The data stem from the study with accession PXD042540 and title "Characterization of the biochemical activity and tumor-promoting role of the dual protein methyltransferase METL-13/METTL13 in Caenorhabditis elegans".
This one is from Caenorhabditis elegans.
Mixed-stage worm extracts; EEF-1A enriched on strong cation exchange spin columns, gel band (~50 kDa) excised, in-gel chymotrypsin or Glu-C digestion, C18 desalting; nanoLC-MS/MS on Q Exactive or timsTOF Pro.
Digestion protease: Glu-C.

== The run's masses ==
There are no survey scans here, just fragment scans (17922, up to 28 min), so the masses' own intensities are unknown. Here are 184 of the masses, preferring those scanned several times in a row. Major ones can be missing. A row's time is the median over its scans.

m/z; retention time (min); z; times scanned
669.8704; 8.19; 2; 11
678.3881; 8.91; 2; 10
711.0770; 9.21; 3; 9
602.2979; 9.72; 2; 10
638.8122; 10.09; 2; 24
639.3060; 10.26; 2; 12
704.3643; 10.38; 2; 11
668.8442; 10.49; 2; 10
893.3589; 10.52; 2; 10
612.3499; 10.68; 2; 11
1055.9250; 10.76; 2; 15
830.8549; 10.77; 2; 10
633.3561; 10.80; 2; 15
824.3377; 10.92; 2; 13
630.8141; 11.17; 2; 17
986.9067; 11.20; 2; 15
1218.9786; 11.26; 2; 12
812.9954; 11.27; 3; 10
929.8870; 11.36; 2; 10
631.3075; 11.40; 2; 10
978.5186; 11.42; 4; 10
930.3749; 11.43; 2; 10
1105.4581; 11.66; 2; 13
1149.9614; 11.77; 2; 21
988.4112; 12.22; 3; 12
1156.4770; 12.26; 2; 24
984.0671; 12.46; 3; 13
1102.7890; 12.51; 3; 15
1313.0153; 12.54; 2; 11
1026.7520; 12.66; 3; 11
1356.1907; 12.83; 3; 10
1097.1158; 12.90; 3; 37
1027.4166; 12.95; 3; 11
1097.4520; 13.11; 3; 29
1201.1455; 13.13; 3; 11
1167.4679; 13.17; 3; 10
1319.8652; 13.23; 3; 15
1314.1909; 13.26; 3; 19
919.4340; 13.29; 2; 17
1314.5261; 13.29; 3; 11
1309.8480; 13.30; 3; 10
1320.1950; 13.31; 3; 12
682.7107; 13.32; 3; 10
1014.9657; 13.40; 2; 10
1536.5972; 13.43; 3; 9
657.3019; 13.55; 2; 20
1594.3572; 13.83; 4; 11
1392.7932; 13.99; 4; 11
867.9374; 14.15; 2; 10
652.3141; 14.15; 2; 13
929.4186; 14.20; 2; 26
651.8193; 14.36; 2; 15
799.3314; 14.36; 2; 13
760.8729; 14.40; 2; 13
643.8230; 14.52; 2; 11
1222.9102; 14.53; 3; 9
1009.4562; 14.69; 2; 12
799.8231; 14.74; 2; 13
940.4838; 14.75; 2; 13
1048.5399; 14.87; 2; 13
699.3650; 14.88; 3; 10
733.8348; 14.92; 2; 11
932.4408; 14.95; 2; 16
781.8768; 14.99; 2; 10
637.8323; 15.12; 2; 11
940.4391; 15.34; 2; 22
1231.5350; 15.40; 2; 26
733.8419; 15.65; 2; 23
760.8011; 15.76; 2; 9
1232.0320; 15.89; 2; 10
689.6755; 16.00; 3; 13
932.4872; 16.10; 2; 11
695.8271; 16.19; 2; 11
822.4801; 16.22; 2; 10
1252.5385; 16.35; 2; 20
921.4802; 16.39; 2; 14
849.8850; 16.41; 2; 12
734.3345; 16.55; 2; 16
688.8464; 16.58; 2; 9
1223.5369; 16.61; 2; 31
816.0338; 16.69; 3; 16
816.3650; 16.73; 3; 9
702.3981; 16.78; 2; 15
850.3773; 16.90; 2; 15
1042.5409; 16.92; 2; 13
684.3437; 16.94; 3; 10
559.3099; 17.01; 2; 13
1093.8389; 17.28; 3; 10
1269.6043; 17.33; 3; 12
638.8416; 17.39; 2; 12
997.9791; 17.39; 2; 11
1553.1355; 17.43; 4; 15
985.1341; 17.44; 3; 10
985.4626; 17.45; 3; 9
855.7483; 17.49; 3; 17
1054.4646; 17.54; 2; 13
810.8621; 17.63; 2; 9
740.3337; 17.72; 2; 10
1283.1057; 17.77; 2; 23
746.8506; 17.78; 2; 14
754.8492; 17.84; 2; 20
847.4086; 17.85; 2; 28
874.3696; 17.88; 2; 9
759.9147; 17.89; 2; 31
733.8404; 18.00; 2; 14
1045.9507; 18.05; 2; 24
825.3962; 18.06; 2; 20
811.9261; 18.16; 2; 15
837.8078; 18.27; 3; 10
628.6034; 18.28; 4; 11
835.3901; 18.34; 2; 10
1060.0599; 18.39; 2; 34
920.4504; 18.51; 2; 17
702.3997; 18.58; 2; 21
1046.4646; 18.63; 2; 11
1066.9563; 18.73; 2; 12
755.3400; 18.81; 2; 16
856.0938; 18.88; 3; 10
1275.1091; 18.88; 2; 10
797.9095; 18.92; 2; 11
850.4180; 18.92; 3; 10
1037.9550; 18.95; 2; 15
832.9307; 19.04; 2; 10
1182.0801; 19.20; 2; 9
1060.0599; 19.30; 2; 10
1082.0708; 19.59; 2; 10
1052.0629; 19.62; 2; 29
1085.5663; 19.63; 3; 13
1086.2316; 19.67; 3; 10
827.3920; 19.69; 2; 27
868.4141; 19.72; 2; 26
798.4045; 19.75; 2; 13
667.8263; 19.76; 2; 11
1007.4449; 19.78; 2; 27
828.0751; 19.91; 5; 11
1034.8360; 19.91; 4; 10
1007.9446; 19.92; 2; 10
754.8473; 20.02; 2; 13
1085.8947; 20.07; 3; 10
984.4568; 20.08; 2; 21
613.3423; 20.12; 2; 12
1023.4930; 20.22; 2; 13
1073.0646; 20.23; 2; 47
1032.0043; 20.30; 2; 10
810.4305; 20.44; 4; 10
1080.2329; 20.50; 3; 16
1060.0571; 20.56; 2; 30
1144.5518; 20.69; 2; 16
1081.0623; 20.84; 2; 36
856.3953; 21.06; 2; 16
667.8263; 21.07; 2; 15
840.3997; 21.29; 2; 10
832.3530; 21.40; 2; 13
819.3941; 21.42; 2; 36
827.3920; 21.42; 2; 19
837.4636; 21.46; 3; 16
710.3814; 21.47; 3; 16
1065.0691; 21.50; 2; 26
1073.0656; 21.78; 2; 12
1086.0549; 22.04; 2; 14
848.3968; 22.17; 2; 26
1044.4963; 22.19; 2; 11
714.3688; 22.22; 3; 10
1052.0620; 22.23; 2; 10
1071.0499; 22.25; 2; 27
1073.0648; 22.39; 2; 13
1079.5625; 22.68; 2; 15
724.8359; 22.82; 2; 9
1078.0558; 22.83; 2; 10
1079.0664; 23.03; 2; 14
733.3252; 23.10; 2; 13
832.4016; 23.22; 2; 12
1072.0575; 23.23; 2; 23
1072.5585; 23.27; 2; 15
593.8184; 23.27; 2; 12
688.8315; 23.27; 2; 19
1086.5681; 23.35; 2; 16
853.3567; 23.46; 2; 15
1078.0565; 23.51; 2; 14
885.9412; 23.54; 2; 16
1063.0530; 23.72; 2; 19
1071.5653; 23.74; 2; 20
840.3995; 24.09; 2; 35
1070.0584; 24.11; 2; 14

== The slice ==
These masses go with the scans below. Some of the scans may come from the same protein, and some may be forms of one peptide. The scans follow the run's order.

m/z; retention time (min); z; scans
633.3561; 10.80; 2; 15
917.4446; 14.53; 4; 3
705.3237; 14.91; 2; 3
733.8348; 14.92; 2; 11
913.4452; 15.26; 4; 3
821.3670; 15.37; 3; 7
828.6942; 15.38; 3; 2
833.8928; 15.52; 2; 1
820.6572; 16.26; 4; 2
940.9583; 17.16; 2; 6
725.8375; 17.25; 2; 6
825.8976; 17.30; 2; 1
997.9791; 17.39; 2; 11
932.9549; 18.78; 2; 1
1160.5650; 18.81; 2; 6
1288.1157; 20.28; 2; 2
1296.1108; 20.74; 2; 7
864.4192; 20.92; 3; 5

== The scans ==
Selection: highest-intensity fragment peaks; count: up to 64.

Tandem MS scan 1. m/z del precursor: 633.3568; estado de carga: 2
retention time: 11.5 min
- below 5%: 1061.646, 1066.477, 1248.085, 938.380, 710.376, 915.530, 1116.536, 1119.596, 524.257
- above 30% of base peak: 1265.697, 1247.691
Putative peptide: (+42.01)-SKGKITYLKGE - 35%
Explained peaks:
ion	m/z
y6	710.376
b8-H2O	915.530
b9	1061.646

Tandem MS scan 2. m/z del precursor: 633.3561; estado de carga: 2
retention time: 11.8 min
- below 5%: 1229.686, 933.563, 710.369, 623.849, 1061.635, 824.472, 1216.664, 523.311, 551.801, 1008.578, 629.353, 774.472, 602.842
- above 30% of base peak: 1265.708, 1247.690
Putative peptide: (+42.01)-SKGKITYLKGE - 35%
Explained peaks:
ion	m/z
y6	710.369
y9	1008.578
b9	1061.635
precursor	1265.708

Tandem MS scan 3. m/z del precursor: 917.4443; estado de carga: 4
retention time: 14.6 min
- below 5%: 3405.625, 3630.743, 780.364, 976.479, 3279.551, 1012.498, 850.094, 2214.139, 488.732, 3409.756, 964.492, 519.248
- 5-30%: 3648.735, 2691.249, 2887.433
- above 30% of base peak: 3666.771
Putative peptide: SKGKITYLKGEAM(+15.99)QYDLSTTGGNSGSPVFNEKNE - 60%
Explained peaks:
ion	m/z
y8(2+)	488.732
y4	519.248
y6	780.364
y8	976.479
b20-H2O	2214.139
b26	2691.249
b28	2887.433
b32	3405.625
precursor	3666.771

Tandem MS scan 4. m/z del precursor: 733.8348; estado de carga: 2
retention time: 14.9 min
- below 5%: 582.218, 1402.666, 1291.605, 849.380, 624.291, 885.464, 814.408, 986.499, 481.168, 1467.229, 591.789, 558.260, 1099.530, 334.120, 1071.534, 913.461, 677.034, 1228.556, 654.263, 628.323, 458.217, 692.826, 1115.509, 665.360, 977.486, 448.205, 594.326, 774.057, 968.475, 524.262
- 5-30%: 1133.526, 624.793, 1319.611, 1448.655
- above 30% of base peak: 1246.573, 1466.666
Putative peptide: GYPGDKPVATM(+15.99)WE - 99%
Explained peaks:
ion	m/z
internal-M(+15.99)W	334.120
y3	481.168
b11-H2O(2+)	558.260
y4	582.218
internal-PGDKPV	594.326
b8	814.408
y7	849.380
b9	885.464
b10-H2O	968.475
y8	977.486
b10	986.499
b11-H2O	1115.509
b11	1133.526
y11-H2O	1228.556
y11	1246.573
a12	1291.605
b12	1319.611
precursor	1466.666

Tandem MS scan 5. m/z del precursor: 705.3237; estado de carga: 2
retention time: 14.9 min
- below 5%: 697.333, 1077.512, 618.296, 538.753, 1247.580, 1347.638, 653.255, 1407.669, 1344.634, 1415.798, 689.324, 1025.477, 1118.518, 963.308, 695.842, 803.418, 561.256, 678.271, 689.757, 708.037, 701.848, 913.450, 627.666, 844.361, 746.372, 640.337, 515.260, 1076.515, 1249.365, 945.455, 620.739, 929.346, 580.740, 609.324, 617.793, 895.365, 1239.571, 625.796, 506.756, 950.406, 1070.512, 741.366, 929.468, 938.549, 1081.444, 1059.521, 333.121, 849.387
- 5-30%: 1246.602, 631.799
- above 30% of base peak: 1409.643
Against scan 4, the neutral mass is about 57.02 Da lighter. Recurring here: that scan's y7. Moved by the same mass: that scan's b10 to 929.468 (b9 here), b11 to 1076.515 (b10 here).
Putative peptide: YPGDKPVATM(+15.99)WE - 60%
Explained peaks:
ion	m/z
b10(2+)	538.753
b5	561.256
b11(2+)	631.799
y5	653.255
y7	849.387
b9	929.468
b10	1076.515
y11	1246.602
precursor	1409.643

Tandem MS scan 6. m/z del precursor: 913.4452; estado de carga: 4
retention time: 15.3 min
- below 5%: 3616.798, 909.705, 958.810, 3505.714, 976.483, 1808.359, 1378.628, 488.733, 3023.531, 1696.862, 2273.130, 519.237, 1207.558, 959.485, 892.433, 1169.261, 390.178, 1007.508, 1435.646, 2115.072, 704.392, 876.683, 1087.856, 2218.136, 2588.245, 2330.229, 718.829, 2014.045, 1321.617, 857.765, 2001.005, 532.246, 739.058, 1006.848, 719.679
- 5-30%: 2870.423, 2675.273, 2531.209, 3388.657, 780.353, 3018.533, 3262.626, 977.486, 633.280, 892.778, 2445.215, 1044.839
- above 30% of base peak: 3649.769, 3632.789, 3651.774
Putative peptide: SKGKITYLKGEAMQYDLSTTGGNSGSPVFNEKNE - 90%
Explained peaks:
ion	m/z
y8(2+)	488.733
y4	519.237
y9(2+)	532.246
y5	633.280
b13(2+)	704.392
y6	780.353
b26(3+)	892.433
y8	976.483
b29(3+)	1006.848
b18(2+)	1007.508
b30(3+)	1044.839
b31(3+)	1087.856
y11	1207.558
y12	1321.617
y13	1378.628
y14	1435.646
b18	2014.045
b19	2115.072
b21	2273.130
b24	2531.209
b25	2588.245
b26	2675.273
b29	3018.533

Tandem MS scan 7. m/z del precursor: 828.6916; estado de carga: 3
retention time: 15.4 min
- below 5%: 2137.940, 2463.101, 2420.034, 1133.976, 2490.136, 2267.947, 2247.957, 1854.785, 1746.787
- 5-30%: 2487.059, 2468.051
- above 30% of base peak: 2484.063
Putative peptide: AM(+15.99)QYDLSTTGGNSGSPVFNEKNE with a sodium ion in place of a proton (+21.982 Da); the site is not settled - 40%
Explained peaks:
ion	m/z
y17	1746.787
y20	2137.940
y21-H2O	2247.957
precursor	2484.063

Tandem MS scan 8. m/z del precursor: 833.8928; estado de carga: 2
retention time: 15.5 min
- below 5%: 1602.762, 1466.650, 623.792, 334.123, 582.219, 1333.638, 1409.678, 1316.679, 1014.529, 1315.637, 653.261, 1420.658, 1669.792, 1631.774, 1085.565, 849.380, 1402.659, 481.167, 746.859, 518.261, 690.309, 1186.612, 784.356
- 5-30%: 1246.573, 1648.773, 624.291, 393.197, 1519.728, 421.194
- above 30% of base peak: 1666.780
Compared with scan 4, the neutral mass is about 200.12 Da heavier. Recurring here: that scan's y3, y4, y7 and y11. Shifted by that mass: that scan's b8 to 1014.529 (b10 here), b9 to 1085.565 (b11 here), b10 to 1186.612 (b12 here), b11 to 1333.638 (b13 here), b12 to 1519.728 (b14 here).
Putative peptide: VTGYPGDKPVATM(+15.99)WE - 99%
Explained peaks:
ion	m/z
y3	481.167
b5	518.261
y4	582.219
y11(2+)	623.792
y5	653.261
b7	690.309
y14(2+)	784.356
y7	849.380
b10	1014.529
b11	1085.565
b12	1186.612
y11	1246.573
b13-H2O	1315.637
b13	1333.638
y13-CH4SO	1402.659
y13	1466.650
b14	1519.728
precursor	1666.780

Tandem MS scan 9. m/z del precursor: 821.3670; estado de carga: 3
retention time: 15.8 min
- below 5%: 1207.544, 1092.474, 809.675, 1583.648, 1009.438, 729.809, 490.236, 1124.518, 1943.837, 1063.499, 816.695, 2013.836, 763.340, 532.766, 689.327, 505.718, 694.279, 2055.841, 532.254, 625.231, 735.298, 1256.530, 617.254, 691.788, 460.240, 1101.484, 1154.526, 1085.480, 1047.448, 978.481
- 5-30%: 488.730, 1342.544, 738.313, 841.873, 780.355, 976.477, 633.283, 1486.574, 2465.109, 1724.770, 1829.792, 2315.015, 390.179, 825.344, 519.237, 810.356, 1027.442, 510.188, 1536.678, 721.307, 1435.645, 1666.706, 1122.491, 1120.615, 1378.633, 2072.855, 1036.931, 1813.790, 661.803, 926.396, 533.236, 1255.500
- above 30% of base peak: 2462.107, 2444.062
Against scan 6, the neutral mass is about 1188.67 Da lighter. Shared peaks include that scan's y4, y5, y6, y8, y9(2+), y11, y13 and y14. Shifted by that mass: that scan's b19 to 926.396 (b8 here), b24 to 1342.544 (b13 here).
Putative peptide: AM(+15.99)QYDLSTTGGNSGSPVFNEKNE - 99%
Explained peaks:
ion	m/z
y4	519.237
y9(2+)	532.254
b5	625.231
y5	633.283
b6	738.313
y6-NH3	763.340
y6	780.355
y16-H2O(2+)	810.356
b7	825.344
b8	926.396
y8	976.477
b9-H2O	1009.438
b9	1027.442
y9	1063.499
b21-NH3(2+)	1092.474
y21(2+)	1122.491
y11	1207.544
b13	1342.544
y13	1378.633
y14	1435.645
y15	1536.678
b16	1583.648
y17	1724.770
b18	1829.792
b19	1943.837
b20-NH3	2055.841
b20	2072.855
b22	2315.015

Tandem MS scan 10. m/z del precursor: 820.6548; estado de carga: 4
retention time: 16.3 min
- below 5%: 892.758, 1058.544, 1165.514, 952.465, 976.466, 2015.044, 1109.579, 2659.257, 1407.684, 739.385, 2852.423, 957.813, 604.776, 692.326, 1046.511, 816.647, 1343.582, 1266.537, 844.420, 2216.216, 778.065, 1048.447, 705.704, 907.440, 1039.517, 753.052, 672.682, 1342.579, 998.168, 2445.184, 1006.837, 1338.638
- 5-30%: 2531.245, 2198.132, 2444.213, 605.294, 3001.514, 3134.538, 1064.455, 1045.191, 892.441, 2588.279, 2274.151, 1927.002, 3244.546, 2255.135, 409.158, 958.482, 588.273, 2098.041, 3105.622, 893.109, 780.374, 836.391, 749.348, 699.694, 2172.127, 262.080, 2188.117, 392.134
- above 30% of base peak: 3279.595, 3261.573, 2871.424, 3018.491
Relative to scan 6, this peptide measures about 371.16 Da lighter. Recurring here: that scan's b24, b25, b26(3+), b29 and b29(3+).
Putative peptide: SKGKITYLKGEAMQYDLSTTGGNSGSPVFNE - 90%
Explained peaks:
ion	m/z
y5-NH3	588.273
y5	605.294
y6	692.326
b19(3+)	705.704
b20(3+)	739.385
y7	749.348
b24(3+)	844.420
b26(3+)	892.441
b28(3+)	957.813
b29(3+)	1006.837
y12	1165.514
b17	1927.002
b19-NH3	2098.041
b20-H2O	2198.132
b21-H2O	2255.135
b23	2444.213
b24	2531.245
b25	2588.279
b28	2871.424
b29	3018.491
precursor	3279.595

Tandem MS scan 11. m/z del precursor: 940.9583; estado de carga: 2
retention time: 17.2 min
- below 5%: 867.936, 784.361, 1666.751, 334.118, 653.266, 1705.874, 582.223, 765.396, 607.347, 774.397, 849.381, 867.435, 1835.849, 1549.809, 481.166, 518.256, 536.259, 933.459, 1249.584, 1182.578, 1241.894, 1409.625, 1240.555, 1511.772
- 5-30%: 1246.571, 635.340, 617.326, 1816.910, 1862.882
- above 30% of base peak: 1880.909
Against scan 8, the neutral mass is about 214.13 Da heavier. Shared peaks include scan 8's y3, y4, y5, y7, y11 and y14(2+).
Putative peptide: ITVTGYPGDKPVATM(+15.99)WE - 98%
Explained peaks:
ion	m/z
y3	481.166
y4	582.223
a6	607.347
b6-H2O	617.326
b6	635.340
y5	653.266
b15-H2O(2+)	765.396
b15(2+)	774.397
y14(2+)	784.361
y7	849.381
b16(2+)	867.435
y11-CH4SO	1182.578
y11	1246.571
y12	1409.625
y15	1666.751
precursor	1880.909

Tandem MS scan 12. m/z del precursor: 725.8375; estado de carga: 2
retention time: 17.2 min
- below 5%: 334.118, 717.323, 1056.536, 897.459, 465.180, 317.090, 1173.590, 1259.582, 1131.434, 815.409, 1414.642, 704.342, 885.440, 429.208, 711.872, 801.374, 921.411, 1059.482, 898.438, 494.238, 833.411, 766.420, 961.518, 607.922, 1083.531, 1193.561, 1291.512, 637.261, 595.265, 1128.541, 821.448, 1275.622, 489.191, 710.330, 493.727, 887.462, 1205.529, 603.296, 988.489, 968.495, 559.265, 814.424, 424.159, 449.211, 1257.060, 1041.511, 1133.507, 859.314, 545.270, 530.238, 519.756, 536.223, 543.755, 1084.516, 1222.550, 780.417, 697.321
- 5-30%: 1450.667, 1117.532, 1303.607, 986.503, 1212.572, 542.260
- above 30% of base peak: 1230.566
Compared with scan 4, this peptide measures about 15.99 Da lighter. Recurring here: scan 4's b8 and b10. Moved by the same mass: that scan's b11 to 1117.532, b12 to 1303.607, y3 to 465.180, y11 to 1230.566.
Putative peptide: GYPGDKPVATMWE - 99%
Explained peaks:
ion	m/z
y3	465.180
y9-NH3(2+)	530.238
b11(2+)	559.265
y5	637.261
y12(2+)	697.321
precursor-NH3(2+)	717.323
b8	814.424
b9	885.440
b10-H2O	968.495
b10	986.503
y9-NH3	1059.482
b11	1117.532
y10	1133.507
y11-H2O	1212.572
y11	1230.566
b12	1303.607
precursor	1450.667

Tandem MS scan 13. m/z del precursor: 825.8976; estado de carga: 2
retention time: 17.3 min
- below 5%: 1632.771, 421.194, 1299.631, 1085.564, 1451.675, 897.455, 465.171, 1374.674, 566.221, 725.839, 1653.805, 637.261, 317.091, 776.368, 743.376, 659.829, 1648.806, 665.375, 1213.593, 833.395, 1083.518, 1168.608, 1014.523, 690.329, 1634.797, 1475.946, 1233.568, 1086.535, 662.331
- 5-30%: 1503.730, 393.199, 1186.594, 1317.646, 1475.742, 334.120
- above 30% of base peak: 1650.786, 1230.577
Against scan 8, this peptide measures about 15.99 Da lighter. Shared peaks include scan 8's b10, b11 and b12. Moved by the same mass: that scan's b13 to 1317.646, b14 to 1503.730, y3 to 465.171, y4 to 566.221, y5 to 637.261.
Putative peptide: VTGYPGDKPVATMWE - 99%
Explained peaks:
ion	m/z
y3	465.171
y4	566.221
y5	637.261
y13(2+)	725.839
b14-H2O(2+)	743.376
y14(2+)	776.368
y7	833.395
b9-H2O	897.455
b10	1014.523
b11	1085.564
b12-H2O	1168.608
b12	1186.594
y11	1230.577
b13-H2O	1299.631
b13	1317.646
b14	1503.730
precursor	1650.786

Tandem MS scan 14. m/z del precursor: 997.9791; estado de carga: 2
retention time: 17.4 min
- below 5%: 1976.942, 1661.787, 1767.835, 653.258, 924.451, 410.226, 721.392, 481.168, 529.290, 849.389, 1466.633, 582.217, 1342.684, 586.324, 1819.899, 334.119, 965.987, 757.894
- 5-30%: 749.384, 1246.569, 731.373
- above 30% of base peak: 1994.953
Relative to scan 11, this peptide measures about 114.04 Da heavier. Recurring here: scan 11's y3, y4, y5, y7 and y11. Moved by the same mass, divided by the ion's charge: that scan's b6 to 749.384 (b7 here), b16(2+) to 924.451 (b17(2+) here).
Putative peptide: NITVTGYPGDKPVATM(+15.99)WE - 95%
Explained peaks:
ion	m/z
y3	481.168
b5	529.290
y4	582.217
b6	586.324
y5	653.258
b7-H2O	731.373
b7	749.384
b15(2+)	757.894
y7	849.389
b17(2+)	924.451
y11	1246.569
b13	1342.684
y13	1466.633
y16	1767.835
precursor	1994.953

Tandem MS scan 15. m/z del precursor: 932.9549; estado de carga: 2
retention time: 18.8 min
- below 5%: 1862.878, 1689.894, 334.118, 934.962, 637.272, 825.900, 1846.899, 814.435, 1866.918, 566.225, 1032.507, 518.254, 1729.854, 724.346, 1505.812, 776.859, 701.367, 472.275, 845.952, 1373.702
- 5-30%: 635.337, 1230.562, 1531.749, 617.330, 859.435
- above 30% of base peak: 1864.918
Relative to scan 11, this peptide measures about 16.01 Da lighter. Recurring here: that scan's b6. Moved by the same mass, divided by the ion's charge: that scan's b16(2+) to 859.435, y4 to 566.225, y5 to 637.272, y11 to 1230.562.
Putative peptide: ITVTGYPGDKPVATMWE - 90%
Explained peaks:
ion	m/z
b5	472.275
y4	566.225
b6-H2O	617.330
b6	635.337
y5	637.272
y15(2+)	825.900
b16(2+)	859.435
y11	1230.562
precursor	1864.918

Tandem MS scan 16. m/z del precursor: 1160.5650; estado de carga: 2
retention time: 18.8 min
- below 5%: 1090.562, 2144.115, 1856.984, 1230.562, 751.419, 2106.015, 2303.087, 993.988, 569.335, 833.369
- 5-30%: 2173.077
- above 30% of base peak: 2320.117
Compared with scan 12, this peptide measures about 869.45 Da heavier. The peaks in common include that scan's y11. Moved by the same mass, divided by the ion's charge: scan 12's b11(2+) to 993.988 (b19(2+) here), b12 to 2173.077 (b20 here).
Putative peptide: VNQNITVTGYPGDKPVATMWE - 60%
Explained peaks:
ion	m/z
b7-H2O	751.419
b19(2+)	993.988
b10	1090.562
y11	1230.562
b20	2173.077
precursor	2320.117

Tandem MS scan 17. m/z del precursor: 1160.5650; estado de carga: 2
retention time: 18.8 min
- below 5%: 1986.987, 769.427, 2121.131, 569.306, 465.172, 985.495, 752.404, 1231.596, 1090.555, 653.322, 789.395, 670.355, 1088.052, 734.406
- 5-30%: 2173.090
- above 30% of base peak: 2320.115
Compared with scan 13, the neutral mass is about 669.33 Da heavier. Recurring here: scan 13's y3. Moved by the same mass: that scan's b13 to 1986.987 (b19 here), b14 to 2173.090 (b20 here).
Putative peptide: VNQNITVTGYPGDKPVATMWE - 90%
Explained peaks:
ion	m/z
y3	465.172
b5	569.306
b6-NH3	653.322
b6	670.355
b7-NH3	752.404
b7	769.427
b19-NH3(2+)	985.495
b10	1090.555
b19	1986.987
b20	2173.090

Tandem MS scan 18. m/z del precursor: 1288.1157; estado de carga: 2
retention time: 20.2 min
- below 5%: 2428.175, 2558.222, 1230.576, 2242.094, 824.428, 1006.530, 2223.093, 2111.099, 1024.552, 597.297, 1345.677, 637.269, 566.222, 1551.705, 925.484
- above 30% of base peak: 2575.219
Putative peptide: (+26.02)-TQVNQNITVTGYPGDKPVATMWE - 35%
Explained peaks:
ion	m/z
y4	566.222
b5	597.297
y5	637.269
b7	824.428
b8	925.484
b9-H2O	1006.530
b9	1024.552
y11	1230.576
b12	1345.677
y14	1551.705
b20	2111.099
b21	2242.094
b22	2428.175

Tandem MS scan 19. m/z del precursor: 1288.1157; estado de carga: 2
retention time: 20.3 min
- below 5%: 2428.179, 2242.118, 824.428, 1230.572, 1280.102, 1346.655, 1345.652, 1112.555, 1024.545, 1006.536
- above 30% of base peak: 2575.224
Putative peptide: (+26.02)-TQVNQNITVTGYPGDKPVATMWE - 30%
Explained peaks:
ion	m/z
b7	824.428
b9-H2O	1006.536
b9	1024.545
b21-H2O(2+)	1112.555
y11	1230.572
b12	1345.652
b12 iso1	1346.655
b21	2242.118
b22	2428.179

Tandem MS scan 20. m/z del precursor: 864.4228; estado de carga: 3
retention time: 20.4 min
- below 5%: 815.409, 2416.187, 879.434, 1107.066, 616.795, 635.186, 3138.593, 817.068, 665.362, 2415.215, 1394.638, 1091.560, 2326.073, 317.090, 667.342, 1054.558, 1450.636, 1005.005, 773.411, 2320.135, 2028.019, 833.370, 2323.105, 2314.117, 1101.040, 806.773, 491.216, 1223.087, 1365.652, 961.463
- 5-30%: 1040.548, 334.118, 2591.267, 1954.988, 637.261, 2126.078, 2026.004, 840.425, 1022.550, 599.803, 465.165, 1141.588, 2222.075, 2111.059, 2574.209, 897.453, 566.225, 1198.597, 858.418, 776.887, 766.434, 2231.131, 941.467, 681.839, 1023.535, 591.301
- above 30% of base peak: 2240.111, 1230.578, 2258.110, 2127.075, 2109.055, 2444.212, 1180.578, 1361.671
Relative to scan 17, this peptide measures about 271.13 Da heavier. Shifted by that mass: that scan's b5 to 840.425 (b7 here), b6 to 941.467 (b8 here), b7 to 1040.548 (b9 here), b10 to 1361.671 (b12 here), b19 to 2258.110 (b21 here).
Putative peptide: (+42.01)-TQVNQNITVTGYPGDKPVATMWE - 75%
Explained peaks:
ion	m/z
y4	566.225
y5	637.261
y7	833.370
b7	840.425
precursor-H2O(3+)	858.418
b8	941.467
y8	961.463
b19-NH3(2+)	1005.005
b9	1040.548
b10	1141.588
b11-H2O	1180.578
b11	1198.597
y11	1230.578
b12	1361.671
b18	1954.988
b19	2026.004
b20-H2O	2109.055
b20	2127.075
b21-H2O	2240.111
b21	2258.110
y21	2320.135
a22	2416.187
b22	2444.212

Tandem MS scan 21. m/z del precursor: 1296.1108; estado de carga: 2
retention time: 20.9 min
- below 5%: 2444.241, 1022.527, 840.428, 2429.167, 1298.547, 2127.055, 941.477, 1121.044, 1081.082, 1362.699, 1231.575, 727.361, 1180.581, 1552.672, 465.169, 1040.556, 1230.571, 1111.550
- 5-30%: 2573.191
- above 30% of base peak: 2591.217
Putative peptide: (+42.01)-TQVNQNITVTGYPGDKPVATMWE - 35%
Explained peaks:
ion	m/z
b7	840.428
b8	941.477
b9-H2O	1022.527
b9	1040.556
b21-NH3(2+)	1121.044
b11-H2O	1180.581
y11	1230.571
y11 iso1	1231.575
b20	2127.055
b22	2444.241

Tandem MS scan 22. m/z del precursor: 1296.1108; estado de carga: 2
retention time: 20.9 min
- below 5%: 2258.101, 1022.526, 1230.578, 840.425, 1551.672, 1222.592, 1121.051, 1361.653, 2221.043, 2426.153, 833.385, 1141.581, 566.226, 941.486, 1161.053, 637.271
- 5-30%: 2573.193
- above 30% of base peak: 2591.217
Putative peptide: (+42.01)-TQVNQNITVTGYPGDKPVATMWE - 35%
Explained peaks:
ion	m/z
y4	566.226
y5	637.271
y7	833.385
b7	840.425
b9-H2O	1022.526
b21-NH3(2+)	1121.051
b10	1141.581
b22(2+)	1222.592
y11	1230.578
b12	1361.653
y20	2221.043
b21	2258.101
b22-H2O	2426.153

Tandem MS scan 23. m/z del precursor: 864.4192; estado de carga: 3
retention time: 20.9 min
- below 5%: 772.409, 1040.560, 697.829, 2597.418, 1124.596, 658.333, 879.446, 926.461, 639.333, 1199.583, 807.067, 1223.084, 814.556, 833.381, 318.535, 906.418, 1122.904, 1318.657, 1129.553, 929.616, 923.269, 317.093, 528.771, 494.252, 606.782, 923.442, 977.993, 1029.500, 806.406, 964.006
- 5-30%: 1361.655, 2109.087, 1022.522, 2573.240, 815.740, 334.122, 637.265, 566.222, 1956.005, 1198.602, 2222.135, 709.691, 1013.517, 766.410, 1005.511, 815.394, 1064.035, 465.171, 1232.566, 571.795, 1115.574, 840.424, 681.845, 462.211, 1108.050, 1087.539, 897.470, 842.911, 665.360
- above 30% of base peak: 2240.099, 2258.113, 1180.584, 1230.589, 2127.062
Putative peptide: (+42.01)-TQVNQNITVTGYPGDKPVATMWE - 25%
Explained peaks:
ion	m/z
y3	465.171
y4	566.222
y11-H2O(2+)	606.782
y5	637.265
y7	833.381
b7	840.424
b8-H2O	923.442
b18(2+)	977.993
b19(2+)	1013.517
b9-H2O	1022.522
b20(2+)	1064.035
b21(2+)	1129.553
b11-H2O	1180.584
b11	1198.602
y11	1230.589
b12	1361.655
b20-H2O	2109.087
b20	2127.062
b21-H2O	2240.099
b21	2258.113

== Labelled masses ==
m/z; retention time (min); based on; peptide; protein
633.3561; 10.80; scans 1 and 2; (+42.01)-SKGKITYLKGE (only a guess); sspA of Staphylococcus aureus, a contaminant, if the peptide is right
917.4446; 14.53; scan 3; SKGKITYLKGEAM(+15.99)QYDLSTTGGNSGSPVFNEKNE (uncertain); sspA of Staphylococcus aureus, a contaminant, if the peptide is right
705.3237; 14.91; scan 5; YPGDKPVATM(+15.99)WE (uncertain); sspA of Staphylococcus aureus, a contaminant, if the peptide is right
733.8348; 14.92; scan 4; GYPGDKPVATM(+15.99)WE; sspA of Staphylococcus aureus, a contaminant
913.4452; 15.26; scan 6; SKGKITYLKGEAMQYDLSTTGGNSGSPVFNEKNE; sspA of Staphylococcus aureus, a contaminant
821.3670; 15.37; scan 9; AM(+15.99)QYDLSTTGGNSGSPVFNEKNE; sspA of Staphylococcus aureus, a contaminant
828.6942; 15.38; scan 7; AM(+15.99)QYDLSTTGGNSGSPVFNEKNE + a sodium ion in place of a proton (+21.982 Da) (site open) (only a guess); sspA of Staphylococcus aureus, a contaminant, if the peptide is right
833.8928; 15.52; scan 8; VTGYPGDKPVATM(+15.99)WE; sspA of Staphylococcus aureus, a contaminant
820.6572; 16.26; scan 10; SKGKITYLKGEAMQYDLSTTGGNSGSPVFNE; sspA of Staphylococcus aureus, a contaminant
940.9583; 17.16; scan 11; ITVTGYPGDKPVATM(+15.99)WE; sspA of Staphylococcus aureus, a contaminant
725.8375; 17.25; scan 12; GYPGDKPVATMWE; sspA of Staphylococcus aureus, a contaminant
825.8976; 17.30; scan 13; VTGYPGDKPVATMWE; sspA of Staphylococcus aureus, a contaminant
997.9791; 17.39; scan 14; NITVTGYPGDKPVATM(+15.99)WE; sspA of Staphylococcus aureus, a contaminant
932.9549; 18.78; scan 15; ITVTGYPGDKPVATMWE; sspA of Staphylococcus aureus, a contaminant
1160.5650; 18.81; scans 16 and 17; VNQNITVTGYPGDKPVATMWE; sspA of Staphylococcus aureus, a contaminant
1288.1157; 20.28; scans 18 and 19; (+26.02)-TQVNQNITVTGYPGDKPVATMWE (only a guess); sspA of Staphylococcus aureus, a contaminant, if the peptide is right
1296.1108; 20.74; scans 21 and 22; (+42.01)-TQVNQNITVTGYPGDKPVATMWE (only a guess); sspA of Staphylococcus aureus, a contaminant, if the peptide is right
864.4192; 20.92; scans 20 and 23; (+42.01)-TQVNQNITVTGYPGDKPVATMWE (uncertain); sspA of Staphylococcus aureus, a contaminant, if the peptide is right

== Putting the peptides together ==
- Scans 4, 6, 8, 9, 10, 11, 12, 13, 14, 15 and 17: 8 peptides of Glutamyl endopeptidase (sspA, P0C1U8, Staphylococcus aureus), a common contaminant. These scans cover residues 193-247 of its 336 residues. Scans 1, 2, 3, 5, 7, 16, 18, 19, 20, 21, 22 and 23 may belong here too.